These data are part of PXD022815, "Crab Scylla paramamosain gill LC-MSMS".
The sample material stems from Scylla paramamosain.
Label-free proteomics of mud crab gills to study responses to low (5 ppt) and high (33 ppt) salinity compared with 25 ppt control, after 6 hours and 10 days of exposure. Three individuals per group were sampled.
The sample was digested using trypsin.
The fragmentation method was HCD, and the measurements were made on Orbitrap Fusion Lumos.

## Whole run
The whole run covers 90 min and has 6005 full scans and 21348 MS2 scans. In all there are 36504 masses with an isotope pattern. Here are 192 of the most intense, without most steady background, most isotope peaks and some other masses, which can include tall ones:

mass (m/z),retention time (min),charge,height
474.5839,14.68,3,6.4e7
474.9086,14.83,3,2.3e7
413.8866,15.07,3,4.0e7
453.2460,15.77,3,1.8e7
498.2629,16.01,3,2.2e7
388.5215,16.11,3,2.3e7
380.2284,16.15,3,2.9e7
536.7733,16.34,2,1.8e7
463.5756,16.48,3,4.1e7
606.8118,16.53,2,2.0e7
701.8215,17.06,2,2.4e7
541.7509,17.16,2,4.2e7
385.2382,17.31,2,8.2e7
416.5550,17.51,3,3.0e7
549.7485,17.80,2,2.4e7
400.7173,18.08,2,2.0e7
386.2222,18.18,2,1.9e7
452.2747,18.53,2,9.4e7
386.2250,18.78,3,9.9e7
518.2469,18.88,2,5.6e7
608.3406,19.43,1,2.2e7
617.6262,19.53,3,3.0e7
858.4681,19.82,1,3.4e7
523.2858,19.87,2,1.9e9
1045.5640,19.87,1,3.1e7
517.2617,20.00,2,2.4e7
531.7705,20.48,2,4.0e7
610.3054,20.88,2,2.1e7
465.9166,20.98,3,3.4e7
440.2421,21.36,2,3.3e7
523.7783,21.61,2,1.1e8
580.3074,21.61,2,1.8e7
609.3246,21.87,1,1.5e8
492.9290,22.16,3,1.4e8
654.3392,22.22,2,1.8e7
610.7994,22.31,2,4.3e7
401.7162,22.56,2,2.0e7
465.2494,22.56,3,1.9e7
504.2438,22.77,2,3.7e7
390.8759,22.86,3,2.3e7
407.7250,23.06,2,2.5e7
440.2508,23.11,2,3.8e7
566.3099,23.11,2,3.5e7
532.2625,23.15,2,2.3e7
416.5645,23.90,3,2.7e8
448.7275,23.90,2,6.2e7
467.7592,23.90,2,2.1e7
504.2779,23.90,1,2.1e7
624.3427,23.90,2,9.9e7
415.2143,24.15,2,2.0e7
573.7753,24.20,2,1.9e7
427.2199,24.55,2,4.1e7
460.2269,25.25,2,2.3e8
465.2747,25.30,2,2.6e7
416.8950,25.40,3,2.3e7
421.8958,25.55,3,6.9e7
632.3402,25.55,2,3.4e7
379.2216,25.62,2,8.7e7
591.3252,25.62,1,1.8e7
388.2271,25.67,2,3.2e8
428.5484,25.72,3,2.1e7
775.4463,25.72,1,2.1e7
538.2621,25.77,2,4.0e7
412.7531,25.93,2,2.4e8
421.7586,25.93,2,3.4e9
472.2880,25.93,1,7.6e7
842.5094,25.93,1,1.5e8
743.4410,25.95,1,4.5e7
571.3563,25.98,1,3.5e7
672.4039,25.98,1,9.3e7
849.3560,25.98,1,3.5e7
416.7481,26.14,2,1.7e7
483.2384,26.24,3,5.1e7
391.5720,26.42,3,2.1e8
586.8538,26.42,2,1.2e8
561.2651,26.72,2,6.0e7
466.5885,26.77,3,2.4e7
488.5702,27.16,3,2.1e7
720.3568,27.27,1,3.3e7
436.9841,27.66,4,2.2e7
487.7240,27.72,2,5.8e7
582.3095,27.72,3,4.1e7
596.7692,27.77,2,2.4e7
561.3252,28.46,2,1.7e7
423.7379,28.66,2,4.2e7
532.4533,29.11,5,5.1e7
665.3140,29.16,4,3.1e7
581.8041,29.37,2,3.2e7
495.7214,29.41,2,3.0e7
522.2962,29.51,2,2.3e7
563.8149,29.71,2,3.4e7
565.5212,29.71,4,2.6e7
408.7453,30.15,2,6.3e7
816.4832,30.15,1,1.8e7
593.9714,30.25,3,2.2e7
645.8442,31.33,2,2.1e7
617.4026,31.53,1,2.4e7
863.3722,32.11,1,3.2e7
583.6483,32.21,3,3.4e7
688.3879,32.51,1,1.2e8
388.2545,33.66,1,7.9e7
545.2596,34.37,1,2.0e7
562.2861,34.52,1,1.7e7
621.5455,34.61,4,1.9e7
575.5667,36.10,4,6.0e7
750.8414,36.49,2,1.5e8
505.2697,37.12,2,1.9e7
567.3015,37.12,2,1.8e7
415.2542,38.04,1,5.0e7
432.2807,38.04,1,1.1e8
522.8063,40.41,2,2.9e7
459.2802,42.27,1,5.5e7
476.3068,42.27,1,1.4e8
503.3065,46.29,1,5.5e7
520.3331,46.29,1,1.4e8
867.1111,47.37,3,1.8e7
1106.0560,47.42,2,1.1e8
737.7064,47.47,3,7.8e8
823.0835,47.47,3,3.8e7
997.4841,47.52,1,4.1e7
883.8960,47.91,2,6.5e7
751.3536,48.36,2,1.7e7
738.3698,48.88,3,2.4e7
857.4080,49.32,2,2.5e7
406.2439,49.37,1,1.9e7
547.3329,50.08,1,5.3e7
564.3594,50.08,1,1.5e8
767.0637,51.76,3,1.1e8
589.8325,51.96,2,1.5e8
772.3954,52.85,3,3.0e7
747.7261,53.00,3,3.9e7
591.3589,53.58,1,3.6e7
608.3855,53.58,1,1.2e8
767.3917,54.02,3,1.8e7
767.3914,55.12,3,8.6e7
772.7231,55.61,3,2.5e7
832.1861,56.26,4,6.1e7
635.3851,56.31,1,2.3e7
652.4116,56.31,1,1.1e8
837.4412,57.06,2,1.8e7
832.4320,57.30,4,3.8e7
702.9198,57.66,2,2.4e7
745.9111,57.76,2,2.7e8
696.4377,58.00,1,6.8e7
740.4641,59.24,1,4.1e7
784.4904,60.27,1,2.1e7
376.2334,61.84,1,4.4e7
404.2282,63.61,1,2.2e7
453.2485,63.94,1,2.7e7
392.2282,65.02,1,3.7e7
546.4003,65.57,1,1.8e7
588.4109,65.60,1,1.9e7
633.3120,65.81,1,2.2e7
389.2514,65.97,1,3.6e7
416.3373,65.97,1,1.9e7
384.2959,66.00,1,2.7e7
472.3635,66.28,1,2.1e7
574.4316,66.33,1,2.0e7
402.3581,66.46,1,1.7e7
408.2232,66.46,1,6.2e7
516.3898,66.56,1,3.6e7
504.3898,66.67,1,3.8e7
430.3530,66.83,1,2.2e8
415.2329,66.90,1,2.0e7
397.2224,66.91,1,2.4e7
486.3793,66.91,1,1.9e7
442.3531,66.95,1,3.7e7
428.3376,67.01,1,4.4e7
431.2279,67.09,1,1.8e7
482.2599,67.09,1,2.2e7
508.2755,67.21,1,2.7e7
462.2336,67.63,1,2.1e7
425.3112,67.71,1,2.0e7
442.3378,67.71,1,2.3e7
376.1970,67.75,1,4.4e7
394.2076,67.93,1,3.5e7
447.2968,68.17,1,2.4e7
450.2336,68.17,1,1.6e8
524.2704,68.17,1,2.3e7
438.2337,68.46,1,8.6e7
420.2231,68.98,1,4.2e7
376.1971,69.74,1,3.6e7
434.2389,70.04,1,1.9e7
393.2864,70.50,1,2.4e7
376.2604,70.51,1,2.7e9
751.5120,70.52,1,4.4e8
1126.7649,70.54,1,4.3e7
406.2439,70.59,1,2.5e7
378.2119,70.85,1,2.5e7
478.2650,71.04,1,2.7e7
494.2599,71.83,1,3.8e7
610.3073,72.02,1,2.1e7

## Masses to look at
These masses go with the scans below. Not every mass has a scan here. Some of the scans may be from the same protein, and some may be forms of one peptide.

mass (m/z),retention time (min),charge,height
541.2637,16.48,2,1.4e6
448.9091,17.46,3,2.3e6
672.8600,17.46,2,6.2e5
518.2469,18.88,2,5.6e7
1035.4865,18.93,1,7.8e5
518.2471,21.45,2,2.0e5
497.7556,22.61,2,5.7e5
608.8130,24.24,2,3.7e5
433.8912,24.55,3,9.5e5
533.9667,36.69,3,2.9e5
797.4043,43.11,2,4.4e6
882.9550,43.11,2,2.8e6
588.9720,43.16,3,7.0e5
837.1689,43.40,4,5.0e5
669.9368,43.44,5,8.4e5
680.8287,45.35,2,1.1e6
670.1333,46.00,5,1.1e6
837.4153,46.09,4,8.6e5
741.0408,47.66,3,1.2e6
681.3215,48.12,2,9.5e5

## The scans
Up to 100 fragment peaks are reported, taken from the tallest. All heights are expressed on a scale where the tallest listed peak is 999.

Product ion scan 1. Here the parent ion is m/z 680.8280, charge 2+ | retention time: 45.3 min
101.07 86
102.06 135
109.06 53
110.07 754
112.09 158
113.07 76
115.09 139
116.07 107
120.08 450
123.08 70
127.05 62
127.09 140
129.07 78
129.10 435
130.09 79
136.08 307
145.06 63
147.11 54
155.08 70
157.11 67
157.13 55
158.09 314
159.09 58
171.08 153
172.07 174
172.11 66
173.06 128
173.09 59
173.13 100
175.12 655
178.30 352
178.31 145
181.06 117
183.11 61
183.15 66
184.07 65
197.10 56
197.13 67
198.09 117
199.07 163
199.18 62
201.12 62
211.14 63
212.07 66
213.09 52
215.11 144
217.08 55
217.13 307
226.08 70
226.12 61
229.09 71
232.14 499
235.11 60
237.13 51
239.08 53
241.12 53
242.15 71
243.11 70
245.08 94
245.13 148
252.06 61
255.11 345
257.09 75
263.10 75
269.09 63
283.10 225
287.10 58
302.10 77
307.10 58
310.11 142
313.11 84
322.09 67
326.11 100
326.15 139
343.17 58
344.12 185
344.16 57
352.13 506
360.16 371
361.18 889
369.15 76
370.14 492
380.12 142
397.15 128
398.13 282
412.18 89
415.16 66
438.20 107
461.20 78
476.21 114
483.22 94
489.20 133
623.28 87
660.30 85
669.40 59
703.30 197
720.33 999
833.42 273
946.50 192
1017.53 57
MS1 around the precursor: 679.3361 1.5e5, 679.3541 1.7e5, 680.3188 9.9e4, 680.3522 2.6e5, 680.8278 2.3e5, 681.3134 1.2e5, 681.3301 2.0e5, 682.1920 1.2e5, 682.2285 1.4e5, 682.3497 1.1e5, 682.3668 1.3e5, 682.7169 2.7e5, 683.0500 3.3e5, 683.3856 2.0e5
Proposed peptides: {"DGNGAIIPFDEGR": "confident, 99%"}
Ions assigned: {"102.06": "imm(E)", "112.09": "imm(R-NH3)", "120.08": "imm(F)", "145.06": "a2", "157.11": "y1-H2O", "158.09": "y1-NH3", "173.06": "b2", "175.12": "y1", "215.11": "y2-NH3", "229.09": "internal GNG", "232.14": "y2", "242.15": "internal GAI", "243.11": "internal NGA", "269.09": "b3-H2O", "287.10": "b3", "302.10": "internal DEG", "326.11": "b4-H2O", "343.17": "y3-H2O", "344.12": "b4", "344.16": "y3-NH3", "360.16": "internal PFD", "361.18": "y3", "397.15": "b5-H2O", "398.13": "b5-NH3", "415.16": "b5", "476.21": "y4", "489.20": "internal PFDE", "623.28": "y5", "703.30": "y6-NH3", "720.33": "y6", "833.42": "y7", "946.50": "y8", "1017.53": "y9"}

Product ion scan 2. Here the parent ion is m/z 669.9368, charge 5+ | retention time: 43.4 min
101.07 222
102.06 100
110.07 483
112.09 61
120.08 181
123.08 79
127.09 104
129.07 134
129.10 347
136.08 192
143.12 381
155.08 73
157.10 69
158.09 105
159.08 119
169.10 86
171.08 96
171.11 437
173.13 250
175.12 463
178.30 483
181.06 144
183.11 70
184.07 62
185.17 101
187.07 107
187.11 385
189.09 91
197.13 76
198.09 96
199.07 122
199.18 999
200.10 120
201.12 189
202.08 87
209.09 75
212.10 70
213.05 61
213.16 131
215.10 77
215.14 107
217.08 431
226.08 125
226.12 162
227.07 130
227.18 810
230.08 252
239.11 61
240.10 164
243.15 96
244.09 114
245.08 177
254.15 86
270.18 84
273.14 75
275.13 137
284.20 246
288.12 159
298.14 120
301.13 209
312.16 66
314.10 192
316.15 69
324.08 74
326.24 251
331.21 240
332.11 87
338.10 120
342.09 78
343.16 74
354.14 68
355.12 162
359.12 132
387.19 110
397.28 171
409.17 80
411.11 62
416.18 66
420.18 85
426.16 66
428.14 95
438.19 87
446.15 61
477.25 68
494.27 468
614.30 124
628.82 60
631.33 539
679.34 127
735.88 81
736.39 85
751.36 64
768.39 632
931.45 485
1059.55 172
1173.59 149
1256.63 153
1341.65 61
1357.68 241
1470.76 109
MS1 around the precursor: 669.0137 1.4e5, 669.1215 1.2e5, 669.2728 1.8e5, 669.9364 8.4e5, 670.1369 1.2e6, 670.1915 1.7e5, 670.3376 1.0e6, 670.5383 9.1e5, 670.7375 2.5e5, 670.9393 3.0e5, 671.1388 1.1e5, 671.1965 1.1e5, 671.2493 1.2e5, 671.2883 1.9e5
Proposed peptides: {"LLVAVTDAQQDVNDESIITM[+15.9949]NKYHHYGVR": "probable, 90%"}
Ions assigned: {"101.07": "imm(Q)", "102.06": "imm(E)", "110.07": "imm(H)", "112.09": "imm(R-NH3)", "136.08": "imm(Y)", "158.09": "y1-NH3", "175.12": "y1", "199.18": "a2", "227.18": "b2", "270.18": "internal VAV", "284.20": "internal LVA", "288.12": "internal TDA", "298.14": "internal VTD-H2O", "314.10": "internal DES-H2O", "316.15": "internal VTD", "326.24": "b3", "331.21": "y3", "332.11": "internal DES", "343.16": "internal QDV", "359.12": "internal NDE", "387.19": "internal AVTD", "397.28": "b4", "416.18": "internal TDAQ", "438.19": "internal YHH", "446.15": "internal NDES", "477.25": "y4-NH3", "494.27": "y4", "614.30": "y5-NH3", "631.33": "y5", "751.36": "y6-NH3", "768.39": "y6", "931.45": "y7", "1059.55": "y8", "1173.59": "y9", "1256.63": "y10-CH4SO", "1357.68": "y11-CH4SO", "1470.76": "y12-CH4SO"}

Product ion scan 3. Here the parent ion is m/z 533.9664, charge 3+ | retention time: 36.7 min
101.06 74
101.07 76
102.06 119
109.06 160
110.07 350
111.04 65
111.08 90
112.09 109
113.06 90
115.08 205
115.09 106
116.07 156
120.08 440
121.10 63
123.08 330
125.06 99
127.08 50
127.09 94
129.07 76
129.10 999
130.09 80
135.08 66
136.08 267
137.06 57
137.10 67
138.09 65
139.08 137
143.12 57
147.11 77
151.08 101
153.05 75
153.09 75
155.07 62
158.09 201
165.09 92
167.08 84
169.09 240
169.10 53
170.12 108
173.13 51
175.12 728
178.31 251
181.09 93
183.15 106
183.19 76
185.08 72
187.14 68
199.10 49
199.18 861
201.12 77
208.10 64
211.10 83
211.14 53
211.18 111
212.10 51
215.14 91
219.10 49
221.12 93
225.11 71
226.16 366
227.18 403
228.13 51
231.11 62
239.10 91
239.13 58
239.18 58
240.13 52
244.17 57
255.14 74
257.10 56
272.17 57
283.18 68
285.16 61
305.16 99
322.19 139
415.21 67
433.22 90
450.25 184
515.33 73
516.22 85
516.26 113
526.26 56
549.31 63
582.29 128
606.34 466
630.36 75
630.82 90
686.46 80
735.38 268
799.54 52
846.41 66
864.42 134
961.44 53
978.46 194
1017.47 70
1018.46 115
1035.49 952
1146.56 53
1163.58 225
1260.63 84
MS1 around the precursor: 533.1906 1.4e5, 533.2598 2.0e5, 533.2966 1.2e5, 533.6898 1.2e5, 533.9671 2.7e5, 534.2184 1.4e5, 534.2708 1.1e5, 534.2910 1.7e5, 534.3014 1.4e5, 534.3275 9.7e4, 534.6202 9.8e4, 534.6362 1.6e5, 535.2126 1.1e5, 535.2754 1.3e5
Proposed peptides: {"LLLPKGNEEGVQFR": "confident, 99%"}
Ions assigned: {"101.07": "imm(Q)", "102.06": "imm(E)", "112.09": "imm(R-NH3)", "120.08": "imm(F)", "158.09": "y1-NH3", "175.12": "y1", "183.15": "internal LP-CO", "199.18": "a2", "211.14": "internal LP", "226.16": "internal PK", "227.18": "b2", "228.13": "internal VQ", "283.18": "internal PKG", "285.16": "internal GVQ", "305.16": "y2-NH3", "322.19": "y2", "433.22": "y3-NH3", "450.25": "y3", "526.26": "internal PKGNE", "549.31": "y4", "582.29": "y10^2+", "606.34": "y5", "630.82": "y11^2+", "735.38": "y6", "846.41": "y7-H2O", "864.42": "y7", "961.44": "y8-NH3", "978.46": "y8", "1017.47": "y9-H2O", "1018.46": "y9-NH3", "1035.49": "y9", "1146.56": "y10-NH3", "1163.58": "y10", "1260.63": "y11"}

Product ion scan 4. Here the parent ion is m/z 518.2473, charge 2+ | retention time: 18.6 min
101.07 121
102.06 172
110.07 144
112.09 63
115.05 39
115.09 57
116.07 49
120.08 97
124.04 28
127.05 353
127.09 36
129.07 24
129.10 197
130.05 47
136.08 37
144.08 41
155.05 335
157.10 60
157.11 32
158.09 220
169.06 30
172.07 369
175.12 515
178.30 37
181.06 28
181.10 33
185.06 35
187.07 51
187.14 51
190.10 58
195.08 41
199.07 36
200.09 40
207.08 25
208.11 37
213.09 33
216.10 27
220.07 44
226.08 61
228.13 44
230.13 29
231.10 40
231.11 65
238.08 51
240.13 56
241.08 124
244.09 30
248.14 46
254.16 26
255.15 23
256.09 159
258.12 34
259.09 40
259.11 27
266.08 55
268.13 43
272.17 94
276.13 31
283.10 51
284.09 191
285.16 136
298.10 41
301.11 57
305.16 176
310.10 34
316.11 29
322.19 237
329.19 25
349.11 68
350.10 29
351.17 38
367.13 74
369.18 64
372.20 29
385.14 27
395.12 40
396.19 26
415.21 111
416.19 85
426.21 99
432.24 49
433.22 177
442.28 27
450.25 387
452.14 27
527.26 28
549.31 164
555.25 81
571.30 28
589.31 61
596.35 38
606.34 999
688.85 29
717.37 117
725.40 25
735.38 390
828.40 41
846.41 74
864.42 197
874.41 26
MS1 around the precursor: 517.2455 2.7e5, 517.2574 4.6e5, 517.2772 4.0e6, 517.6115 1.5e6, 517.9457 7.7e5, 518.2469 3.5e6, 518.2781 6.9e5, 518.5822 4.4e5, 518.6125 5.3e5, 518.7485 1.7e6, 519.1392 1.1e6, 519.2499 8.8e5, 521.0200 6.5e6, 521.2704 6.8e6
Against scan 3, this peptide measures about 564.40 Da lighter. Recurring here: scan 3's y1, y2, y3, y4, y5, y6 and y7.
Proposed peptides: {"GNEEGVQFR": "confident, 99%"}
Ions assigned: {"101.07": "imm(Q)", "102.06": "imm(E)", "112.09": "imm(R-NH3)", "120.08": "imm(F)", "129.10": "internal GV-CO", "144.08": "a2", "155.05": "b2-NH3", "157.10": "internal GV", "157.11": "y1-H2O", "158.09": "y1-NH3", "169.06": "internal EG-H2O", "172.07": "b2", "175.12": "y1", "187.07": "internal EG", "216.10": "internal NE-CO", "226.08": "internal NE-H2O", "228.13": "internal VQ", "231.10": "internal EE-CO", "241.08": "internal EE-H2O", "244.09": "internal NE", "248.14": "internal QF-CO", "259.09": "internal EE", "276.13": "internal QF", "283.10": "b3-H2O", "284.09": "b3-NH3", "285.16": "internal GVQ", "298.10": "internal EEG-H2O", "301.11": "b3", "305.16": "y2-NH3", "316.11": "internal EEG", "322.19": "y2", "432.24": "y3-H2O", "433.22": "y3-NH3", "450.25": "y3", "549.31": "y4", "589.31": "y5-NH3", "606.34": "y5", "717.37": "y6-H2O", "735.38": "y6", "846.41": "y7-H2O", "864.42": "y7"}

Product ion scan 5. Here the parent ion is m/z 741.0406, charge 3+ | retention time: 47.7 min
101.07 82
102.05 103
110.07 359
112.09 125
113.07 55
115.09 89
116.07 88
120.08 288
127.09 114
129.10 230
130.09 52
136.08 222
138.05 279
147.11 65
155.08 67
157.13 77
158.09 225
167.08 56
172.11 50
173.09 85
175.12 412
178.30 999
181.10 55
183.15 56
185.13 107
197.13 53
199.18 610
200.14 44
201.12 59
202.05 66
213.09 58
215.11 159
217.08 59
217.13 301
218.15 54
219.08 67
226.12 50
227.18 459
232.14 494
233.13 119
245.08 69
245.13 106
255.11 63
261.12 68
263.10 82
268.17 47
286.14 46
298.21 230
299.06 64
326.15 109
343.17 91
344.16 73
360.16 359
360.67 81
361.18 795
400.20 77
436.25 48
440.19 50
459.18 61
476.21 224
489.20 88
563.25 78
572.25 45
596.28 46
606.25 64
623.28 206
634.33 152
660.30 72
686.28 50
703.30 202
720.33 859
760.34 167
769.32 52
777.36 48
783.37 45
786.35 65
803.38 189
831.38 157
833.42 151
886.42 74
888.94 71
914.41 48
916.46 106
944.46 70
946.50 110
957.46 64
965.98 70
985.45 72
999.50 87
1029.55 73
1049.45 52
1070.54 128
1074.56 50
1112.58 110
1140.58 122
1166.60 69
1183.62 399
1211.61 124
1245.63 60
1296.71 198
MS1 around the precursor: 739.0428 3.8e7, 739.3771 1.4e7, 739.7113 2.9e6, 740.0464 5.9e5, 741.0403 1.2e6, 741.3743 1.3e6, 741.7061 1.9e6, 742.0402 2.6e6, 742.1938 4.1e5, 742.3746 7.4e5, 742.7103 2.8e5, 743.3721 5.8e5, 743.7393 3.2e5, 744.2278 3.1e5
Relative to scan 1, this peptide measures about 860.46 Da heavier. Shared peaks include that scan's y1, y2, y3, y4, y5, y6, y7 and y8.
Proposed peptides: {"ILAM[+15.9949]PYRDGNGAIIPFDEGR": "confident, 99%"}
Ions assigned: {"102.05": "imm(E)", "112.09": "imm(R-NH3)", "120.08": "imm(F)", "136.08": "imm(Y)", "157.13": "internal LA-CO", "158.09": "y1-NH3", "175.12": "y1", "181.10": "y3^2+", "185.13": "internal LA", "199.18": "a2", "215.11": "y2-NH3", "217.08": "internal DE-CO", "217.13": "internal PF-CO", "219.08": "internal AM[+15.9949]", "227.18": "b2", "232.14": "y2", "233.13": "internal PY-CO", "245.08": "internal DE", "245.13": "internal PF", "261.12": "internal PY", "263.10": "internal FD", "298.21": "b3", "343.17": "y3-H2O", "344.16": "y3-NH3", "360.16": "internal PFD", "360.67": "y6^2+", "361.18": "y3", "459.18": "y4-NH3", "476.21": "y4", "489.20": "internal PFDE", "606.25": "y5-NH3", "623.28": "y5", "703.30": "y6-NH3", "720.33": "y6", "833.42": "y7", "888.94": "y16^2+", "946.50": "y8", "1074.56": "y10", "1140.58": "b11-CH4SO", "1211.61": "b12-CH4SO", "1245.63": "y12"}

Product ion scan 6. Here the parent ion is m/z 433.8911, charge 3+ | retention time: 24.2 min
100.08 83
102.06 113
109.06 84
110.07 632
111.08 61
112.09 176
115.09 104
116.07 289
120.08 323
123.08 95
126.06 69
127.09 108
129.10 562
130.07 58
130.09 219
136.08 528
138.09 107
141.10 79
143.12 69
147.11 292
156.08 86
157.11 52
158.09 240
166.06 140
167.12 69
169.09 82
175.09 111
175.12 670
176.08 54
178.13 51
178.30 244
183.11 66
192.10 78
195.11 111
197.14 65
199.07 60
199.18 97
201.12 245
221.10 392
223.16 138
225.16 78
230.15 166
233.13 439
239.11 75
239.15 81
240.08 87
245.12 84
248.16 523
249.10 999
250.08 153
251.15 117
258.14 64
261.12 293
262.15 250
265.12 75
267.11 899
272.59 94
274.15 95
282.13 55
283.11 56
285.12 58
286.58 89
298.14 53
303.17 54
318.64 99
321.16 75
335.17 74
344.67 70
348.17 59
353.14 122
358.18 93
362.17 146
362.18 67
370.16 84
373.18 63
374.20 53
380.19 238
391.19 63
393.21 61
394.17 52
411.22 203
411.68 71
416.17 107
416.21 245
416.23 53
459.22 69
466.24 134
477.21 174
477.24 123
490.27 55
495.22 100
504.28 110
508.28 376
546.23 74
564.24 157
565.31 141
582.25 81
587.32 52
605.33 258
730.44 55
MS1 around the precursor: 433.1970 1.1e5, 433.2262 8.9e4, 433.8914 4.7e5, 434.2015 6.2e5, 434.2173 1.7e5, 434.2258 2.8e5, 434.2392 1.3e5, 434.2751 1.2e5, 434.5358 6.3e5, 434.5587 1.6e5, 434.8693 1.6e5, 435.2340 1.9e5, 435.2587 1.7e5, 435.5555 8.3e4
Proposed peptides: {"EHIDSLPPYTK": "confident, 99%"}
Ions assigned: {"102.06": "a1", "110.07": "imm(H)", "116.07": "y2-NH3^2+", "129.10": "y1-H2O", "130.09": "y1-NH3", "136.08": "imm(Y)", "147.11": "y1", "167.12": "internal PP-CO", "183.11": "internal SL-H2O", "195.11": "internal PP", "201.12": "internal SL", "223.16": "internal HI-CO", "230.15": "y2-H2O", "233.13": "internal PY-CO", "239.11": "a2", "248.16": "y2", "249.10": "b2-H2O", "251.15": "internal HI", "261.12": "internal PY", "265.12": "internal YT", "267.11": "b2", "303.17": "y5^2+", "358.18": "internal PPY", "362.17": "internal PYT", "362.18": "b3-H2O", "380.19": "b3", "393.21": "y3-H2O", "411.22": "y3", "459.22": "internal PPYT", "477.21": "b4-H2O", "490.27": "y4-H2O", "495.22": "b4", "508.28": "y4", "564.24": "b5-H2O", "582.25": "b5", "587.32": "y5-H2O", "605.33": "y5"}

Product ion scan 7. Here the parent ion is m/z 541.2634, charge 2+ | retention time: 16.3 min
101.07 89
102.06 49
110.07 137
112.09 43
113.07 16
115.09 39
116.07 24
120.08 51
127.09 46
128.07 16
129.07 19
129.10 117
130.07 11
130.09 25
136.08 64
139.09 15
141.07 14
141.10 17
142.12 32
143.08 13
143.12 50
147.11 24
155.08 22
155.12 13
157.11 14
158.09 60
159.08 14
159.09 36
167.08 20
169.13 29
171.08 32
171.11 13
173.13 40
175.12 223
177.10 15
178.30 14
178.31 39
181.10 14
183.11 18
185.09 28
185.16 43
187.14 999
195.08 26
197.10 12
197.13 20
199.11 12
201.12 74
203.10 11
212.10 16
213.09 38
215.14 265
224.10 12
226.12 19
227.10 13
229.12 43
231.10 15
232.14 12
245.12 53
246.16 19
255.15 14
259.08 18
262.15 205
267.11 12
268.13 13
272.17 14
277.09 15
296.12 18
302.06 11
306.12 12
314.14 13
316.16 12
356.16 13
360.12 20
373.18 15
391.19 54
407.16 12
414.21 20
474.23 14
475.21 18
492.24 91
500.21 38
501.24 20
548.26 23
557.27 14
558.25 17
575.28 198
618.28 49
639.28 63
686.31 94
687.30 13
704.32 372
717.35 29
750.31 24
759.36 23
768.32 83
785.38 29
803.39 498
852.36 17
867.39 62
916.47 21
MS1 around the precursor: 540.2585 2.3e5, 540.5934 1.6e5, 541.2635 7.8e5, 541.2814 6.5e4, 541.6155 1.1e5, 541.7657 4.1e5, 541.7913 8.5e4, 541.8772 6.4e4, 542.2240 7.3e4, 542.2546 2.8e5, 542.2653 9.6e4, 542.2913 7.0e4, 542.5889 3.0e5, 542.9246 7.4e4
Proposed peptides: {"TLVEM[+15.9949]TESR": "confident, 99%"}
Ions assigned: {"102.06": "imm(E)", "112.09": "imm(R-NH3)", "157.11": "y1-H2O", "158.09": "y1-NH3", "175.12": "y1", "187.14": "a2", "197.13": "b2-H2O", "201.12": "internal VE-CO", "203.10": "internal TE-CO", "213.09": "internal TE-H2O", "215.14": "b2", "229.12": "internal VE", "231.10": "internal TE", "245.12": "y2-NH3", "259.08": "internal EM[+15.9949]-H2O", "262.15": "y2", "277.09": "internal EM[+15.9949]", "373.18": "y3-H2O", "391.19": "y3", "474.23": "y4-H2O", "475.21": "y4-NH3", "492.24": "y4", "575.28": "y5-CH4SO", "639.28": "y5", "704.32": "y6-CH4SO", "750.31": "y6-H2O", "768.32": "y6", "803.39": "y7-CH4SO", "867.39": "y7", "916.47": "y8-CH4SO"}

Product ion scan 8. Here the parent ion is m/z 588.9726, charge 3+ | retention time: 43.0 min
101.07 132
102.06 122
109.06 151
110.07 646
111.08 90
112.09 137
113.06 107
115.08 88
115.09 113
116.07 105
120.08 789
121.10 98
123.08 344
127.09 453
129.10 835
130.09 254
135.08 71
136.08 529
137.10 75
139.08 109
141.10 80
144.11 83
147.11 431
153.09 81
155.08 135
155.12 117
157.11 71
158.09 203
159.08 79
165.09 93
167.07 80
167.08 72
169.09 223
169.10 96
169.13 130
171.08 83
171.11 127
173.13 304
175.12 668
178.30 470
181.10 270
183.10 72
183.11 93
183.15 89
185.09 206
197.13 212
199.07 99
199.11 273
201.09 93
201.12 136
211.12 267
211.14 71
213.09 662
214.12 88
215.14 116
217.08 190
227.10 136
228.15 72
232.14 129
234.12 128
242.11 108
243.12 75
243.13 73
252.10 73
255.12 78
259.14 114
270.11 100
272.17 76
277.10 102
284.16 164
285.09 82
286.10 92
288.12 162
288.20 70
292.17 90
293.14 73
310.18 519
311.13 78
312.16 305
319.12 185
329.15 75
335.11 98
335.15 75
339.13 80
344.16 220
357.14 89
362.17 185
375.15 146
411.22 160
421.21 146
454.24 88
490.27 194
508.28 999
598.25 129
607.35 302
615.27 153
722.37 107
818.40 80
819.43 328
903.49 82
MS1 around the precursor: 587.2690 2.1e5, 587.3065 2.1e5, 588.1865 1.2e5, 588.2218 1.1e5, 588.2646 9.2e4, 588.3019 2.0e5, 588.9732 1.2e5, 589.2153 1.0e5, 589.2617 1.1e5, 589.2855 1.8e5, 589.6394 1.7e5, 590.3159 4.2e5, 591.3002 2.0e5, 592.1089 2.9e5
Proposed peptides: {"K[+43.0058]SSEASITVPDVPTYK": "probable, 85%", "[+43.0058]-KSSEASITVPDVPTYK": "unlikely, 5%"}
The peaks do not settle the modification site.
Ions assigned under the best match: {"102.06": "imm(E)", "129.10": "y1-H2O", "130.09": "y1-NH3", "136.08": "imm(Y)", "144.11": "a1", "147.11": "y1", "242.11": "b2-NH3", "259.14": "b2", "270.11": "internal SEA-H2O", "288.12": "internal SEA", "292.17": "y2-H2O", "310.18": "y2", "312.16": "internal VPD", "329.15": "b3-NH3", "344.16": "internal PTY-H2O", "362.17": "internal PTY", "375.15": "internal SSEA", "411.22": "y3", "490.27": "y4-H2O", "508.28": "y4", "607.35": "y5", "615.27": "b6-H2O", "722.37": "y6", "819.43": "y7"}

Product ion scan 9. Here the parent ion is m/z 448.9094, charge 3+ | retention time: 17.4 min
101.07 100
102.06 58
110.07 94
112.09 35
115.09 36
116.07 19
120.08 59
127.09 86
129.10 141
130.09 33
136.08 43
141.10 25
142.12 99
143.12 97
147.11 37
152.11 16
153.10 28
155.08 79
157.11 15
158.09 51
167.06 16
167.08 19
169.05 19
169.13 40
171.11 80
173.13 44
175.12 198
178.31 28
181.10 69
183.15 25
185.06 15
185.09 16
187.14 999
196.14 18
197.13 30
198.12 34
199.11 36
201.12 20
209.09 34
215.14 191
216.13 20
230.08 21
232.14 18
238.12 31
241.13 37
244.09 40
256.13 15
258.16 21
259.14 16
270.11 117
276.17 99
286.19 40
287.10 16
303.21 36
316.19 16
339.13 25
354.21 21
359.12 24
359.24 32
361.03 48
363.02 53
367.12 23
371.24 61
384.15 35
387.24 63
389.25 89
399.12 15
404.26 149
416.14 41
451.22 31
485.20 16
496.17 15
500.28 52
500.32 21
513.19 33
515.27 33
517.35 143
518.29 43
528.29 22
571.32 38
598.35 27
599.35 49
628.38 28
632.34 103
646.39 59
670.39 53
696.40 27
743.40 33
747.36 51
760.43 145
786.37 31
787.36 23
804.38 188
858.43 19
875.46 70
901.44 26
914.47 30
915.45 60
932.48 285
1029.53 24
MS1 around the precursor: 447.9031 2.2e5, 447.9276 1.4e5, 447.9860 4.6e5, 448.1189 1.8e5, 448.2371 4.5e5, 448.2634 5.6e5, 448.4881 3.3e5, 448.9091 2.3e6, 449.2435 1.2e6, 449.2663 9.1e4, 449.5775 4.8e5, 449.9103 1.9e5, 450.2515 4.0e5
Proposed peptides: {"TLTPGDNEITRK": "confident, 99%"}
Ions assigned: {"102.06": "imm(E)", "112.09": "imm(R-NH3)", "127.09": "internal PG-CO", "129.10": "y1-H2O", "130.09": "y1-NH3", "147.11": "y1", "155.08": "internal PG", "171.11": "internal TP-CO", "181.10": "internal TP-H2O", "187.14": "a2", "197.13": "b2-H2O", "199.11": "internal TP", "215.14": "b2", "230.08": "internal DN", "238.12": "internal TPG-H2O", "244.09": "internal NE", "256.13": "internal TPG", "258.16": "internal TR", "270.11": "internal PGD", "286.19": "y2-NH3", "287.10": "internal GDN", "303.21": "y2", "316.19": "b3", "359.12": "internal DNE", "371.24": "internal ITR", "384.15": "internal PGDN", "387.24": "y3-NH3", "404.26": "y3", "416.14": "internal GDNE", "500.28": "internal EITR", "500.32": "y4-NH3", "513.19": "internal PGDNE", "515.27": "y9^2+", "517.35": "y4", "628.38": "y5-H2O", "646.39": "y5", "743.40": "y6-NH3", "760.43": "y6", "858.43": "y7-NH3", "875.46": "y7", "914.47": "y8-H2O", "915.45": "y8-NH3", "932.48": "y8", "1029.53": "y9"}

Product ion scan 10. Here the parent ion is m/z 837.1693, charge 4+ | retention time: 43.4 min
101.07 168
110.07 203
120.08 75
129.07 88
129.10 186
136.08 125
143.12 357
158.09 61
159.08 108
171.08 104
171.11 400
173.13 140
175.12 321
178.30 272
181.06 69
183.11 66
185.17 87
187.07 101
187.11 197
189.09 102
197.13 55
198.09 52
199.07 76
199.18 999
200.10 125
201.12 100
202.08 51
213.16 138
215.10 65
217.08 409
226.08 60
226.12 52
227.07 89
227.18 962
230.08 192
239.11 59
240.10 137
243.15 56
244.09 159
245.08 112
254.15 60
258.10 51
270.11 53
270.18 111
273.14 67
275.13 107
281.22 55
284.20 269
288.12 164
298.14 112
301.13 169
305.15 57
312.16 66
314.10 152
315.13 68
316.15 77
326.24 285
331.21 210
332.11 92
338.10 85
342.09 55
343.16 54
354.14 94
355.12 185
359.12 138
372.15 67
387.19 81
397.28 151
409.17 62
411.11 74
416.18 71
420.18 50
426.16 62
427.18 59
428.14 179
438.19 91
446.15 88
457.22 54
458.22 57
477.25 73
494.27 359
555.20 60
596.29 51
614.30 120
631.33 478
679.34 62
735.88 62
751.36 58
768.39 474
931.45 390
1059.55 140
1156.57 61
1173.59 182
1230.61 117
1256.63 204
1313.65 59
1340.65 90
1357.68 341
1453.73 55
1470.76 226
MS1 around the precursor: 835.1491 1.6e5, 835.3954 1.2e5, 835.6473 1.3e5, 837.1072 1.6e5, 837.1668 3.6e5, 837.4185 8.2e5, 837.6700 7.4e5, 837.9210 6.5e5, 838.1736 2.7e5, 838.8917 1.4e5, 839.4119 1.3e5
The same neutral mass as scan 2, in a different charge state and at about the same time. The peaks in common include that scan's y1, y3, y4, y5, y6, y7, y8 and y9.
Proposed peptides: {"LLVAVTDAQQDVNDESIITM[+15.9949]NKYHHYGVR": "probable, 90%"}
Ions assigned: {"101.07": "imm(Q)", "110.07": "imm(H)", "136.08": "imm(Y)", "158.09": "y1-NH3", "175.12": "y1", "199.18": "a2", "227.18": "b2", "270.11": "internal TDA-H2O", "270.18": "internal VAV", "284.20": "internal LVA", "288.12": "internal TDA", "298.14": "internal VTD-H2O", "314.10": "internal DES-H2O", "315.13": "internal DAQ", "316.15": "internal VTD", "326.24": "b3", "331.21": "y3", "332.11": "internal DES", "343.16": "internal QDV", "359.12": "internal NDE", "372.15": "internal QQD", "387.19": "internal AVTD", "397.28": "b4", "416.18": "internal TDAQ", "438.19": "internal YHH", "446.15": "internal NDES", "457.22": "internal HYGV", "477.25": "y4-NH3", "494.27": "y4", "614.30": "y5-NH3", "631.33": "y5", "751.36": "y6-NH3", "768.39": "y6", "931.45": "y7", "1059.55": "y8", "1156.57": "y9-NH3", "1173.59": "y9", "1256.63": "y10-CH4SO", "1357.68": "y11-CH4SO", "1470.76": "y12-CH4SO"}

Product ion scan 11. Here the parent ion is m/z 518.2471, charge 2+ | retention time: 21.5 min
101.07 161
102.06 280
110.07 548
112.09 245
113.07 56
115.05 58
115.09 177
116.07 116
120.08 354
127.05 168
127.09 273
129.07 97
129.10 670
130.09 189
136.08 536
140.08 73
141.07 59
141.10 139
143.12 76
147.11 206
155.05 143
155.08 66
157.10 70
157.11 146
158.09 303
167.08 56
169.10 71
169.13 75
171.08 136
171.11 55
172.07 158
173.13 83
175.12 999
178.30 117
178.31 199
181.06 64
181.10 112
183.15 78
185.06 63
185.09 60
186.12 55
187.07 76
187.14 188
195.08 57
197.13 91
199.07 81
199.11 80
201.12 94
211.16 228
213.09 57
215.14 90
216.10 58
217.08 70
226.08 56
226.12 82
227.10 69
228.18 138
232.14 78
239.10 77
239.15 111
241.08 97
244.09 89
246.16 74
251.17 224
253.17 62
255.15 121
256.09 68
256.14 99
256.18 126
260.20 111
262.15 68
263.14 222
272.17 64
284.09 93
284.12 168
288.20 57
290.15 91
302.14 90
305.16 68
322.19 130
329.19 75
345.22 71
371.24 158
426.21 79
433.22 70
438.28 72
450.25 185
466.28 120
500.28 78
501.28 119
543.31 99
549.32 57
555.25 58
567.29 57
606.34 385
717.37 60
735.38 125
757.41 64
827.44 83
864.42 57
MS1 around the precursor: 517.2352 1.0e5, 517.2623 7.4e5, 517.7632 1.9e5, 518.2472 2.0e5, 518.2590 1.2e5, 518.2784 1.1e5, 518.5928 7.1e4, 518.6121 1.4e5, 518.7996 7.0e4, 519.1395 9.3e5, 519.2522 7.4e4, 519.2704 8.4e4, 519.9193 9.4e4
Same precursor as scan 4, but 3 min later. Shared peaks include scan 4's b2, y1, y2, y3, y4, y5, y6 and y7.
Proposed peptides: {"GNEEGVQFR": "confident, 99%"}
Ions assigned: {"101.07": "imm(Q)", "102.06": "imm(E)", "112.09": "imm(R-NH3)", "120.08": "imm(F)", "155.05": "b2-NH3", "157.11": "y1-H2O", "158.09": "y1-NH3", "172.07": "b2", "175.12": "y1", "284.09": "b3-NH3", "305.16": "y2-NH3", "322.19": "y2", "433.22": "y3-NH3", "450.25": "y3", "549.32": "y4", "606.34": "y5", "717.37": "y6-H2O", "735.38": "y6", "864.42": "y7"}

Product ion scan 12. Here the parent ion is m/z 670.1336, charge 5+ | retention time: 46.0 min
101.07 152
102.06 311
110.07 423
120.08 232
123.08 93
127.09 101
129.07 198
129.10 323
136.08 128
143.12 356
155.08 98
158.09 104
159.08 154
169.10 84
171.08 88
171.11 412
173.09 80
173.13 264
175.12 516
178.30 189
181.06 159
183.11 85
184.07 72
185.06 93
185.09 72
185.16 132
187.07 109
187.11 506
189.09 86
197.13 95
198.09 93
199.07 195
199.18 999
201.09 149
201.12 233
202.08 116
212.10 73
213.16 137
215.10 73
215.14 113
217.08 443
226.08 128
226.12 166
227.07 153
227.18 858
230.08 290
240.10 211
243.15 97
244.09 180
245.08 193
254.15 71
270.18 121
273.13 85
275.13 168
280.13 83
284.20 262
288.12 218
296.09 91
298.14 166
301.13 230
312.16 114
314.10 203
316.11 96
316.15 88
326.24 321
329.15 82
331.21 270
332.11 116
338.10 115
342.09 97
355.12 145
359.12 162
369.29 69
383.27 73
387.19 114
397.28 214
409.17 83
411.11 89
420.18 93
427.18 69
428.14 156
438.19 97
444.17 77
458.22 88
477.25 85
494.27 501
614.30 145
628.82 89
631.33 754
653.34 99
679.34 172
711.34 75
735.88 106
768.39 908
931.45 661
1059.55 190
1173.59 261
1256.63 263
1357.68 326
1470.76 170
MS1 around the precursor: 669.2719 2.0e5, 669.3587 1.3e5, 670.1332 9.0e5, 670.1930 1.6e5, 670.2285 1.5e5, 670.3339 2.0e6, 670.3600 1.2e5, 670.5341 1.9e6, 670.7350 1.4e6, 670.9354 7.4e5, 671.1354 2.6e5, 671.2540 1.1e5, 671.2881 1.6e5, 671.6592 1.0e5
Proposed peptides: {"LLVAVTDAEQDVNDESIITM[+15.9949]NKYHHYGVR": "probable, 90%"}
Ions assigned: {"101.07": "imm(Q)", "102.06": "imm(E)", "110.07": "imm(H)", "136.08": "imm(Y)", "158.09": "y1-NH3", "175.12": "y1", "199.18": "a2", "227.18": "b2", "270.18": "internal VAV", "284.20": "internal LVA", "288.12": "internal TDA", "298.14": "internal VTD-H2O", "314.10": "internal DES-H2O", "316.11": "internal DAE", "316.15": "internal VTD", "326.24": "b3", "329.15": "internal AEQ", "331.21": "y3", "332.11": "internal DES", "359.12": "internal NDE", "369.29": "a4", "383.27": "internal LVAV", "387.19": "internal AVTD", "397.28": "b4", "438.19": "internal YHH", "444.17": "internal DAEQ", "477.25": "y4-NH3", "494.27": "y4", "614.30": "y5-NH3", "631.33": "y5", "679.34": "y11-CH4SO^2+", "711.34": "y11^2+", "768.39": "y6", "931.45": "y7", "1059.55": "y8", "1173.59": "y9", "1256.63": "y10-CH4SO", "1357.68": "y11-CH4SO", "1470.76": "y12-CH4SO"}

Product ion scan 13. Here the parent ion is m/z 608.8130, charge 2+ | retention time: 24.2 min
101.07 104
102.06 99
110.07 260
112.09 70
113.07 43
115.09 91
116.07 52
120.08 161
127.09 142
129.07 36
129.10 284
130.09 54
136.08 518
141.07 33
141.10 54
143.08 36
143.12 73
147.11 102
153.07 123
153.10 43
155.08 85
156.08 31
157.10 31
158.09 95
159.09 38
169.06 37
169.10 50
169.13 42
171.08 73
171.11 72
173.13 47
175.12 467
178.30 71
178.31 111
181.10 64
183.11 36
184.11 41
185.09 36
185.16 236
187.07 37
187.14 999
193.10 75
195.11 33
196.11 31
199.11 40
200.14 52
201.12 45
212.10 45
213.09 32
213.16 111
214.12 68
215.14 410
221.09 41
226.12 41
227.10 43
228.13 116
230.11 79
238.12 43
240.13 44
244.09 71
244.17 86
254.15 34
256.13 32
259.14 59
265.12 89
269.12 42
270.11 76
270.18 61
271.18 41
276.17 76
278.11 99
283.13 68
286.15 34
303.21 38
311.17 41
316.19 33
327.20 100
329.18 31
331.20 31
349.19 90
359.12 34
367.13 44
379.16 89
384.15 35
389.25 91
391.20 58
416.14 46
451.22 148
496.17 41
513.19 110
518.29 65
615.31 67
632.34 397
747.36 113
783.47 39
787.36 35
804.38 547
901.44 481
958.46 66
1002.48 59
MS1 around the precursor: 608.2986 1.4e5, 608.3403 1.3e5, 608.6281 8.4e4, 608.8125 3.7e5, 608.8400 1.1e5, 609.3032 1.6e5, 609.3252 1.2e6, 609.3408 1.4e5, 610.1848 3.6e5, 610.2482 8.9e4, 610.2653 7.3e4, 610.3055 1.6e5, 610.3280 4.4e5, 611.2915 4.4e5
Relative to scan 9, this peptide measures about 128.09 Da lighter. Recurring here: scan 9's b2 and b3. Moved by the same mass: scan 9's y2 to 175.12 (y1 here), y3 to 276.17 (y2 here), y4 to 389.25 (y3 here), y5 to 518.29 (y4 here), y6 to 632.34 (y5 here).
Proposed peptides: {"TLTPGDNEITR": "confident, 99%"}
Ions assigned: {"102.06": "imm(E)", "112.09": "imm(R-NH3)", "127.09": "internal PG-CO", "155.08": "internal PG", "158.09": "y1-NH3", "171.11": "internal TP-CO", "175.12": "y1", "181.10": "internal TP-H2O", "187.14": "a2", "199.11": "internal TP", "215.14": "b2", "238.12": "internal TPG-H2O", "244.09": "internal NE", "256.13": "internal TPG", "259.14": "y2-NH3", "270.11": "internal PGD", "276.17": "y2", "316.19": "b3", "359.12": "internal DNE", "384.15": "internal PGDN", "389.25": "y3", "416.14": "internal GDNE", "451.22": "y8^2+", "513.19": "internal PGDNE", "518.29": "y4", "615.31": "y5-NH3", "632.34": "y5", "747.36": "y6", "787.36": "y7-NH3", "804.38": "y7", "901.44": "y8", "1002.48": "y9"}

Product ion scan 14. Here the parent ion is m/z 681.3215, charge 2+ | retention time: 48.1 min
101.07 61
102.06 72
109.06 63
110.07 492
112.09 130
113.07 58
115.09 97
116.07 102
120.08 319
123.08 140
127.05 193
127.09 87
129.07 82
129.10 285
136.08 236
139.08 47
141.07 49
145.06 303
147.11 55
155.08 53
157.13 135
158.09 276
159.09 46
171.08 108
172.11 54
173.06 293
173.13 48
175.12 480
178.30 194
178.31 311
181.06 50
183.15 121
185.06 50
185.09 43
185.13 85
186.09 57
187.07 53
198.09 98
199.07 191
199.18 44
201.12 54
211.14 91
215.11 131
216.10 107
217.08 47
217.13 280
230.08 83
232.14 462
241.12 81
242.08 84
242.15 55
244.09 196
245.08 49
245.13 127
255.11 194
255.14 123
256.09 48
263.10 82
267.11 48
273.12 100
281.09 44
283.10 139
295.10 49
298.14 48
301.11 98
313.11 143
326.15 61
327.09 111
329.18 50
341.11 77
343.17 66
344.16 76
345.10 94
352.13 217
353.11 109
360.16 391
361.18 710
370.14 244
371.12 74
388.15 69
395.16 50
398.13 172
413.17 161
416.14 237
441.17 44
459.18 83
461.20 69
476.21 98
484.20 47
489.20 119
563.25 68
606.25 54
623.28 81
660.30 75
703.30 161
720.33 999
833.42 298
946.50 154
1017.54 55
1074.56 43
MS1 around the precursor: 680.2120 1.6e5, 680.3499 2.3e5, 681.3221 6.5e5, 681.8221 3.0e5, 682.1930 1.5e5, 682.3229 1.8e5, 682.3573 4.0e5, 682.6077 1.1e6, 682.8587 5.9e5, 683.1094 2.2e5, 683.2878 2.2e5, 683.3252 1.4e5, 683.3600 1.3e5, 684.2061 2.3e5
Relative to scan 1, this peptide measures about 0.99 Da heavier. Shared peaks include that scan's y2, y3, y4, y5, y6, y7, y8 and y9. Moved by the same mass: scan 1's b4 to 345.10, b5 to 416.14.
Proposed peptides: {"DGN[+0.9840]GAIIPFDEGR": "confident, 99%"}
Ions assigned: {"101.07": "internal GA-CO", "102.06": "imm(E)", "112.09": "imm(R-NH3)", "120.08": "imm(F)", "129.07": "internal GA", "145.06": "a2", "157.13": "internal AI-CO", "158.09": "y1-NH3", "173.06": "b2", "175.12": "y1", "183.15": "internal IP-CO", "185.13": "internal AI", "187.07": "internal EG", "211.14": "internal IP", "215.11": "y2-NH3", "217.08": "internal DE-CO", "217.13": "internal PF-CO", "230.08": "internal GN[+0.9840]G", "232.14": "y2", "242.15": "internal GAI", "244.09": "internal N[+0.9840]GA", "245.08": "internal DE", "245.13": "internal PF", "263.10": "internal FD", "301.11": "internal GN[+0.9840]GA", "327.09": "b4-H2O", "343.17": "y3-H2O", "344.16": "y3-NH3", "345.10": "b4", "360.16": "internal PFD", "361.18": "y3", "388.15": "a5", "398.13": "b5-H2O", "416.14": "b5", "459.18": "y4-NH3", "476.21": "y4", "489.20": "internal PFDE", "606.25": "y5-NH3", "623.28": "y5", "703.30": "y6-NH3", "720.33": "y6", "833.42": "y7", "946.50": "y8", "1017.54": "y9", "1074.56": "y10"}

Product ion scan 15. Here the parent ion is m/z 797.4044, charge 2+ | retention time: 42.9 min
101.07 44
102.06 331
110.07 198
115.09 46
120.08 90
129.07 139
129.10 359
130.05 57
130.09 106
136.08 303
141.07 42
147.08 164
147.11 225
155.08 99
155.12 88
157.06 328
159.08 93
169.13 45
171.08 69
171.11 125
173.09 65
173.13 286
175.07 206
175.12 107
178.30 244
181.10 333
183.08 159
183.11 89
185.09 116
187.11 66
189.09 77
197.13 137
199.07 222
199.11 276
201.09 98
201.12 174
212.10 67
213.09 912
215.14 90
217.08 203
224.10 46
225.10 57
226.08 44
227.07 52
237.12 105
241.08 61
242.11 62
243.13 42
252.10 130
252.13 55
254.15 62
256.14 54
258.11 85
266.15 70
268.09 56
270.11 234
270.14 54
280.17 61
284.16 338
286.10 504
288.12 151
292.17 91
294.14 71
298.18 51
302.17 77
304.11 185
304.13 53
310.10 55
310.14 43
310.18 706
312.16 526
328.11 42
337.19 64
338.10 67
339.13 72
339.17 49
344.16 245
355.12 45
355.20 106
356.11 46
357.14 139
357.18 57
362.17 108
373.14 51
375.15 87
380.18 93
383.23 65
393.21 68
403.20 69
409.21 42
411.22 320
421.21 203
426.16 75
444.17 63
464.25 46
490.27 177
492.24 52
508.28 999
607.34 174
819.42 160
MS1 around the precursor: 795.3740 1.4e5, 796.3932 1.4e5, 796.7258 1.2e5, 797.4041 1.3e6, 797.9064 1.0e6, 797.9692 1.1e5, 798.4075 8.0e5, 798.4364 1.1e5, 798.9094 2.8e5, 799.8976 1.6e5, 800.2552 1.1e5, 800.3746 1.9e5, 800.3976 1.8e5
Against scan 8, this peptide measures about 171.10 Da lighter. Shared peaks include that scan's y1, y2, y3, y4, y5 and y7.
Proposed peptides: {"SSEASITVPDVPTYK": "confident, 99%"}
Ions assigned: {"102.06": "imm(E)", "129.10": "y1-H2O", "130.09": "y1-NH3", "136.08": "imm(Y)", "147.08": "a2", "147.11": "y1", "157.06": "b2-H2O", "175.07": "b2", "270.11": "internal SEA-H2O", "280.17": "internal TVP-H2O", "284.16": "internal SIT-H2O", "286.10": "b3-H2O", "288.12": "internal SEA", "292.17": "y2-H2O", "298.18": "internal TVP", "302.17": "internal SIT", "304.11": "b3", "310.18": "y2", "312.16": "internal VPD", "344.16": "internal PTY-H2O", "357.14": "b4-H2O", "362.17": "internal PTY", "375.15": "b4", "393.21": "y3-H2O", "409.21": "internal PDVP", "411.22": "y3", "444.17": "b5-H2O", "490.27": "y4-H2O", "508.28": "y4", "607.34": "y5", "819.42": "y7"}

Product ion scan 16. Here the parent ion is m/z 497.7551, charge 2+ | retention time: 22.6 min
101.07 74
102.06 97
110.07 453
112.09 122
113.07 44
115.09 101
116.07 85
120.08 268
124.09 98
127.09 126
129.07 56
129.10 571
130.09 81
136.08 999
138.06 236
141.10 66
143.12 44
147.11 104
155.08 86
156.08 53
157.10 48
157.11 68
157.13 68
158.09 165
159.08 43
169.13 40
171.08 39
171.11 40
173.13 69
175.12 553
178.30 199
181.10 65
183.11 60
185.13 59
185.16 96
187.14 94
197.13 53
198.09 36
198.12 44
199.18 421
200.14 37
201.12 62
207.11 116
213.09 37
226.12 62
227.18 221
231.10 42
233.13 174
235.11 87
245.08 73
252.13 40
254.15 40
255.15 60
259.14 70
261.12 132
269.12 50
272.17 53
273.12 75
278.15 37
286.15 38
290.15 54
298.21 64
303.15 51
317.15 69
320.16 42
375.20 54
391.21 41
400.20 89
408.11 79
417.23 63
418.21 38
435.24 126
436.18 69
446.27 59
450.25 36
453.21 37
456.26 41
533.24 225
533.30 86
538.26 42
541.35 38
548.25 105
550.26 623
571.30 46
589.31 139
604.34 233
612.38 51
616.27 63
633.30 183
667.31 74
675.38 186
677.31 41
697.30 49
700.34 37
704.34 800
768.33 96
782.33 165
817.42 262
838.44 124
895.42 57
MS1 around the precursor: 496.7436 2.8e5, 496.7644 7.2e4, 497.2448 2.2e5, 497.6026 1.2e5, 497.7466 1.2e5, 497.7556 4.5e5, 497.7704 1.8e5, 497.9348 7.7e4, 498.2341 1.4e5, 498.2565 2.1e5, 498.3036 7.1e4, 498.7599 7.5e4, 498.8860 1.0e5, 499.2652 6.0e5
Proposed peptides: {"ILAM[+15.9949]PYRD": "confident, 99%"}
Ions assigned: {"112.09": "imm(R-NH3)", "136.08": "imm(Y)", "199.18": "a2", "227.18": "b2", "273.12": "y2-NH3", "290.15": "y2", "298.21": "b3", "417.23": "internal PYR", "436.18": "y3-NH3", "453.21": "y3", "533.24": "y4-NH3", "550.26": "y4", "633.30": "y5-CH4SO", "697.30": "y5", "704.34": "y6-CH4SO", "768.33": "y6", "817.42": "y7-CH4SO"}

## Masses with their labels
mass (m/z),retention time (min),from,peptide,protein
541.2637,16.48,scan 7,TLVEM[+15.9949]TESR,Cryptocyanin (A0AAW0UDB6)
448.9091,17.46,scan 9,TLTPGDNEITRK,Cryptocyanin (A0AAW0UDB6)
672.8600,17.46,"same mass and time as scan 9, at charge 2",TLTPGDNEITRK,Cryptocyanin (A0AAW0UDB6)
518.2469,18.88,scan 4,GNEEGVQFR,Cryptocyanin (A0AAW0UDB6)
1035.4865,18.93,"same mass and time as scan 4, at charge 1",GNEEGVQFR,Cryptocyanin (A0AAW0UDB6)
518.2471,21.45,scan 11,GNEEGVQFR,Cryptocyanin (A0AAW0UDB6)
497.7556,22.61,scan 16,ILAM[+15.9949]PYRD,Cryptocyanin (A0AAW0UDB6)
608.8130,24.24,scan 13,TLTPGDNEITR,Cryptocyanin (A0AAW0UDB6)
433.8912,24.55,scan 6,EHIDSLPPYTK,Cryptocyanin (A0AAW0UDB6)
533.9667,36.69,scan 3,LLLPKGNEEGVQFR,Cryptocyanin (A0AAW0UDB6)
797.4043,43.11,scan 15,SSEASITVPDVPTYK,Cryptocyanin (A0AAW0UDB6)
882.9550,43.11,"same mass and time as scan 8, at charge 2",K[+43.0058]SSEASITVPDVPTYK (site uncertain),Cryptocyanin (A0AAW0UDB6)
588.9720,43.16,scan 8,K[+43.0058]SSEASITVPDVPTYK (site uncertain),Cryptocyanin (A0AAW0UDB6)
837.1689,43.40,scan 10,LLVAVTDAQQDVNDESIITM[+15.9949]NKYHHYGVR,Cryptocyanin (A0AAW0UDB6)
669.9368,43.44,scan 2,LLVAVTDAQQDVNDESIITM[+15.9949]NKYHHYGVR,Cryptocyanin (A0AAW0UDB6)
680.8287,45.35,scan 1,DGNGAIIPFDEGR,Cryptocyanin (A0AAW0UDB6)
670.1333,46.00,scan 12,LLVAVTDAEQDVNDESIITM[+15.9949]NKYHHYGVR,Cryptocyanin (A0AAW0UDB6) (or a close relative)
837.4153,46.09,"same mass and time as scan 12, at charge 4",LLVAVTDAEQDVNDESIITM[+15.9949]NKYHHYGVR,Cryptocyanin (A0AAW0UDB6) (or a close relative)
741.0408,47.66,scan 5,ILAM[+15.9949]PYRDGNGAIIPFDEGR,Cryptocyanin (A0AAW0UDB6)
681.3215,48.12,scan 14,DGN[+0.9840]GAIIPFDEGR,Cryptocyanin (A0AAW0UDB6)

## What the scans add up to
- Scans 1, 2, 3, 4, 5, 6, 7, 8, 9, 10, 11, 12, 13, 14, 15 and 16: 13 peptides of Cryptocyanin (O3P69_003805, A0AAW0UDB6). These scans cover residues 418-428, 506-525, 537-572 and 588-630 of its 678 residues. 1 of the peptides could also come from a close relative.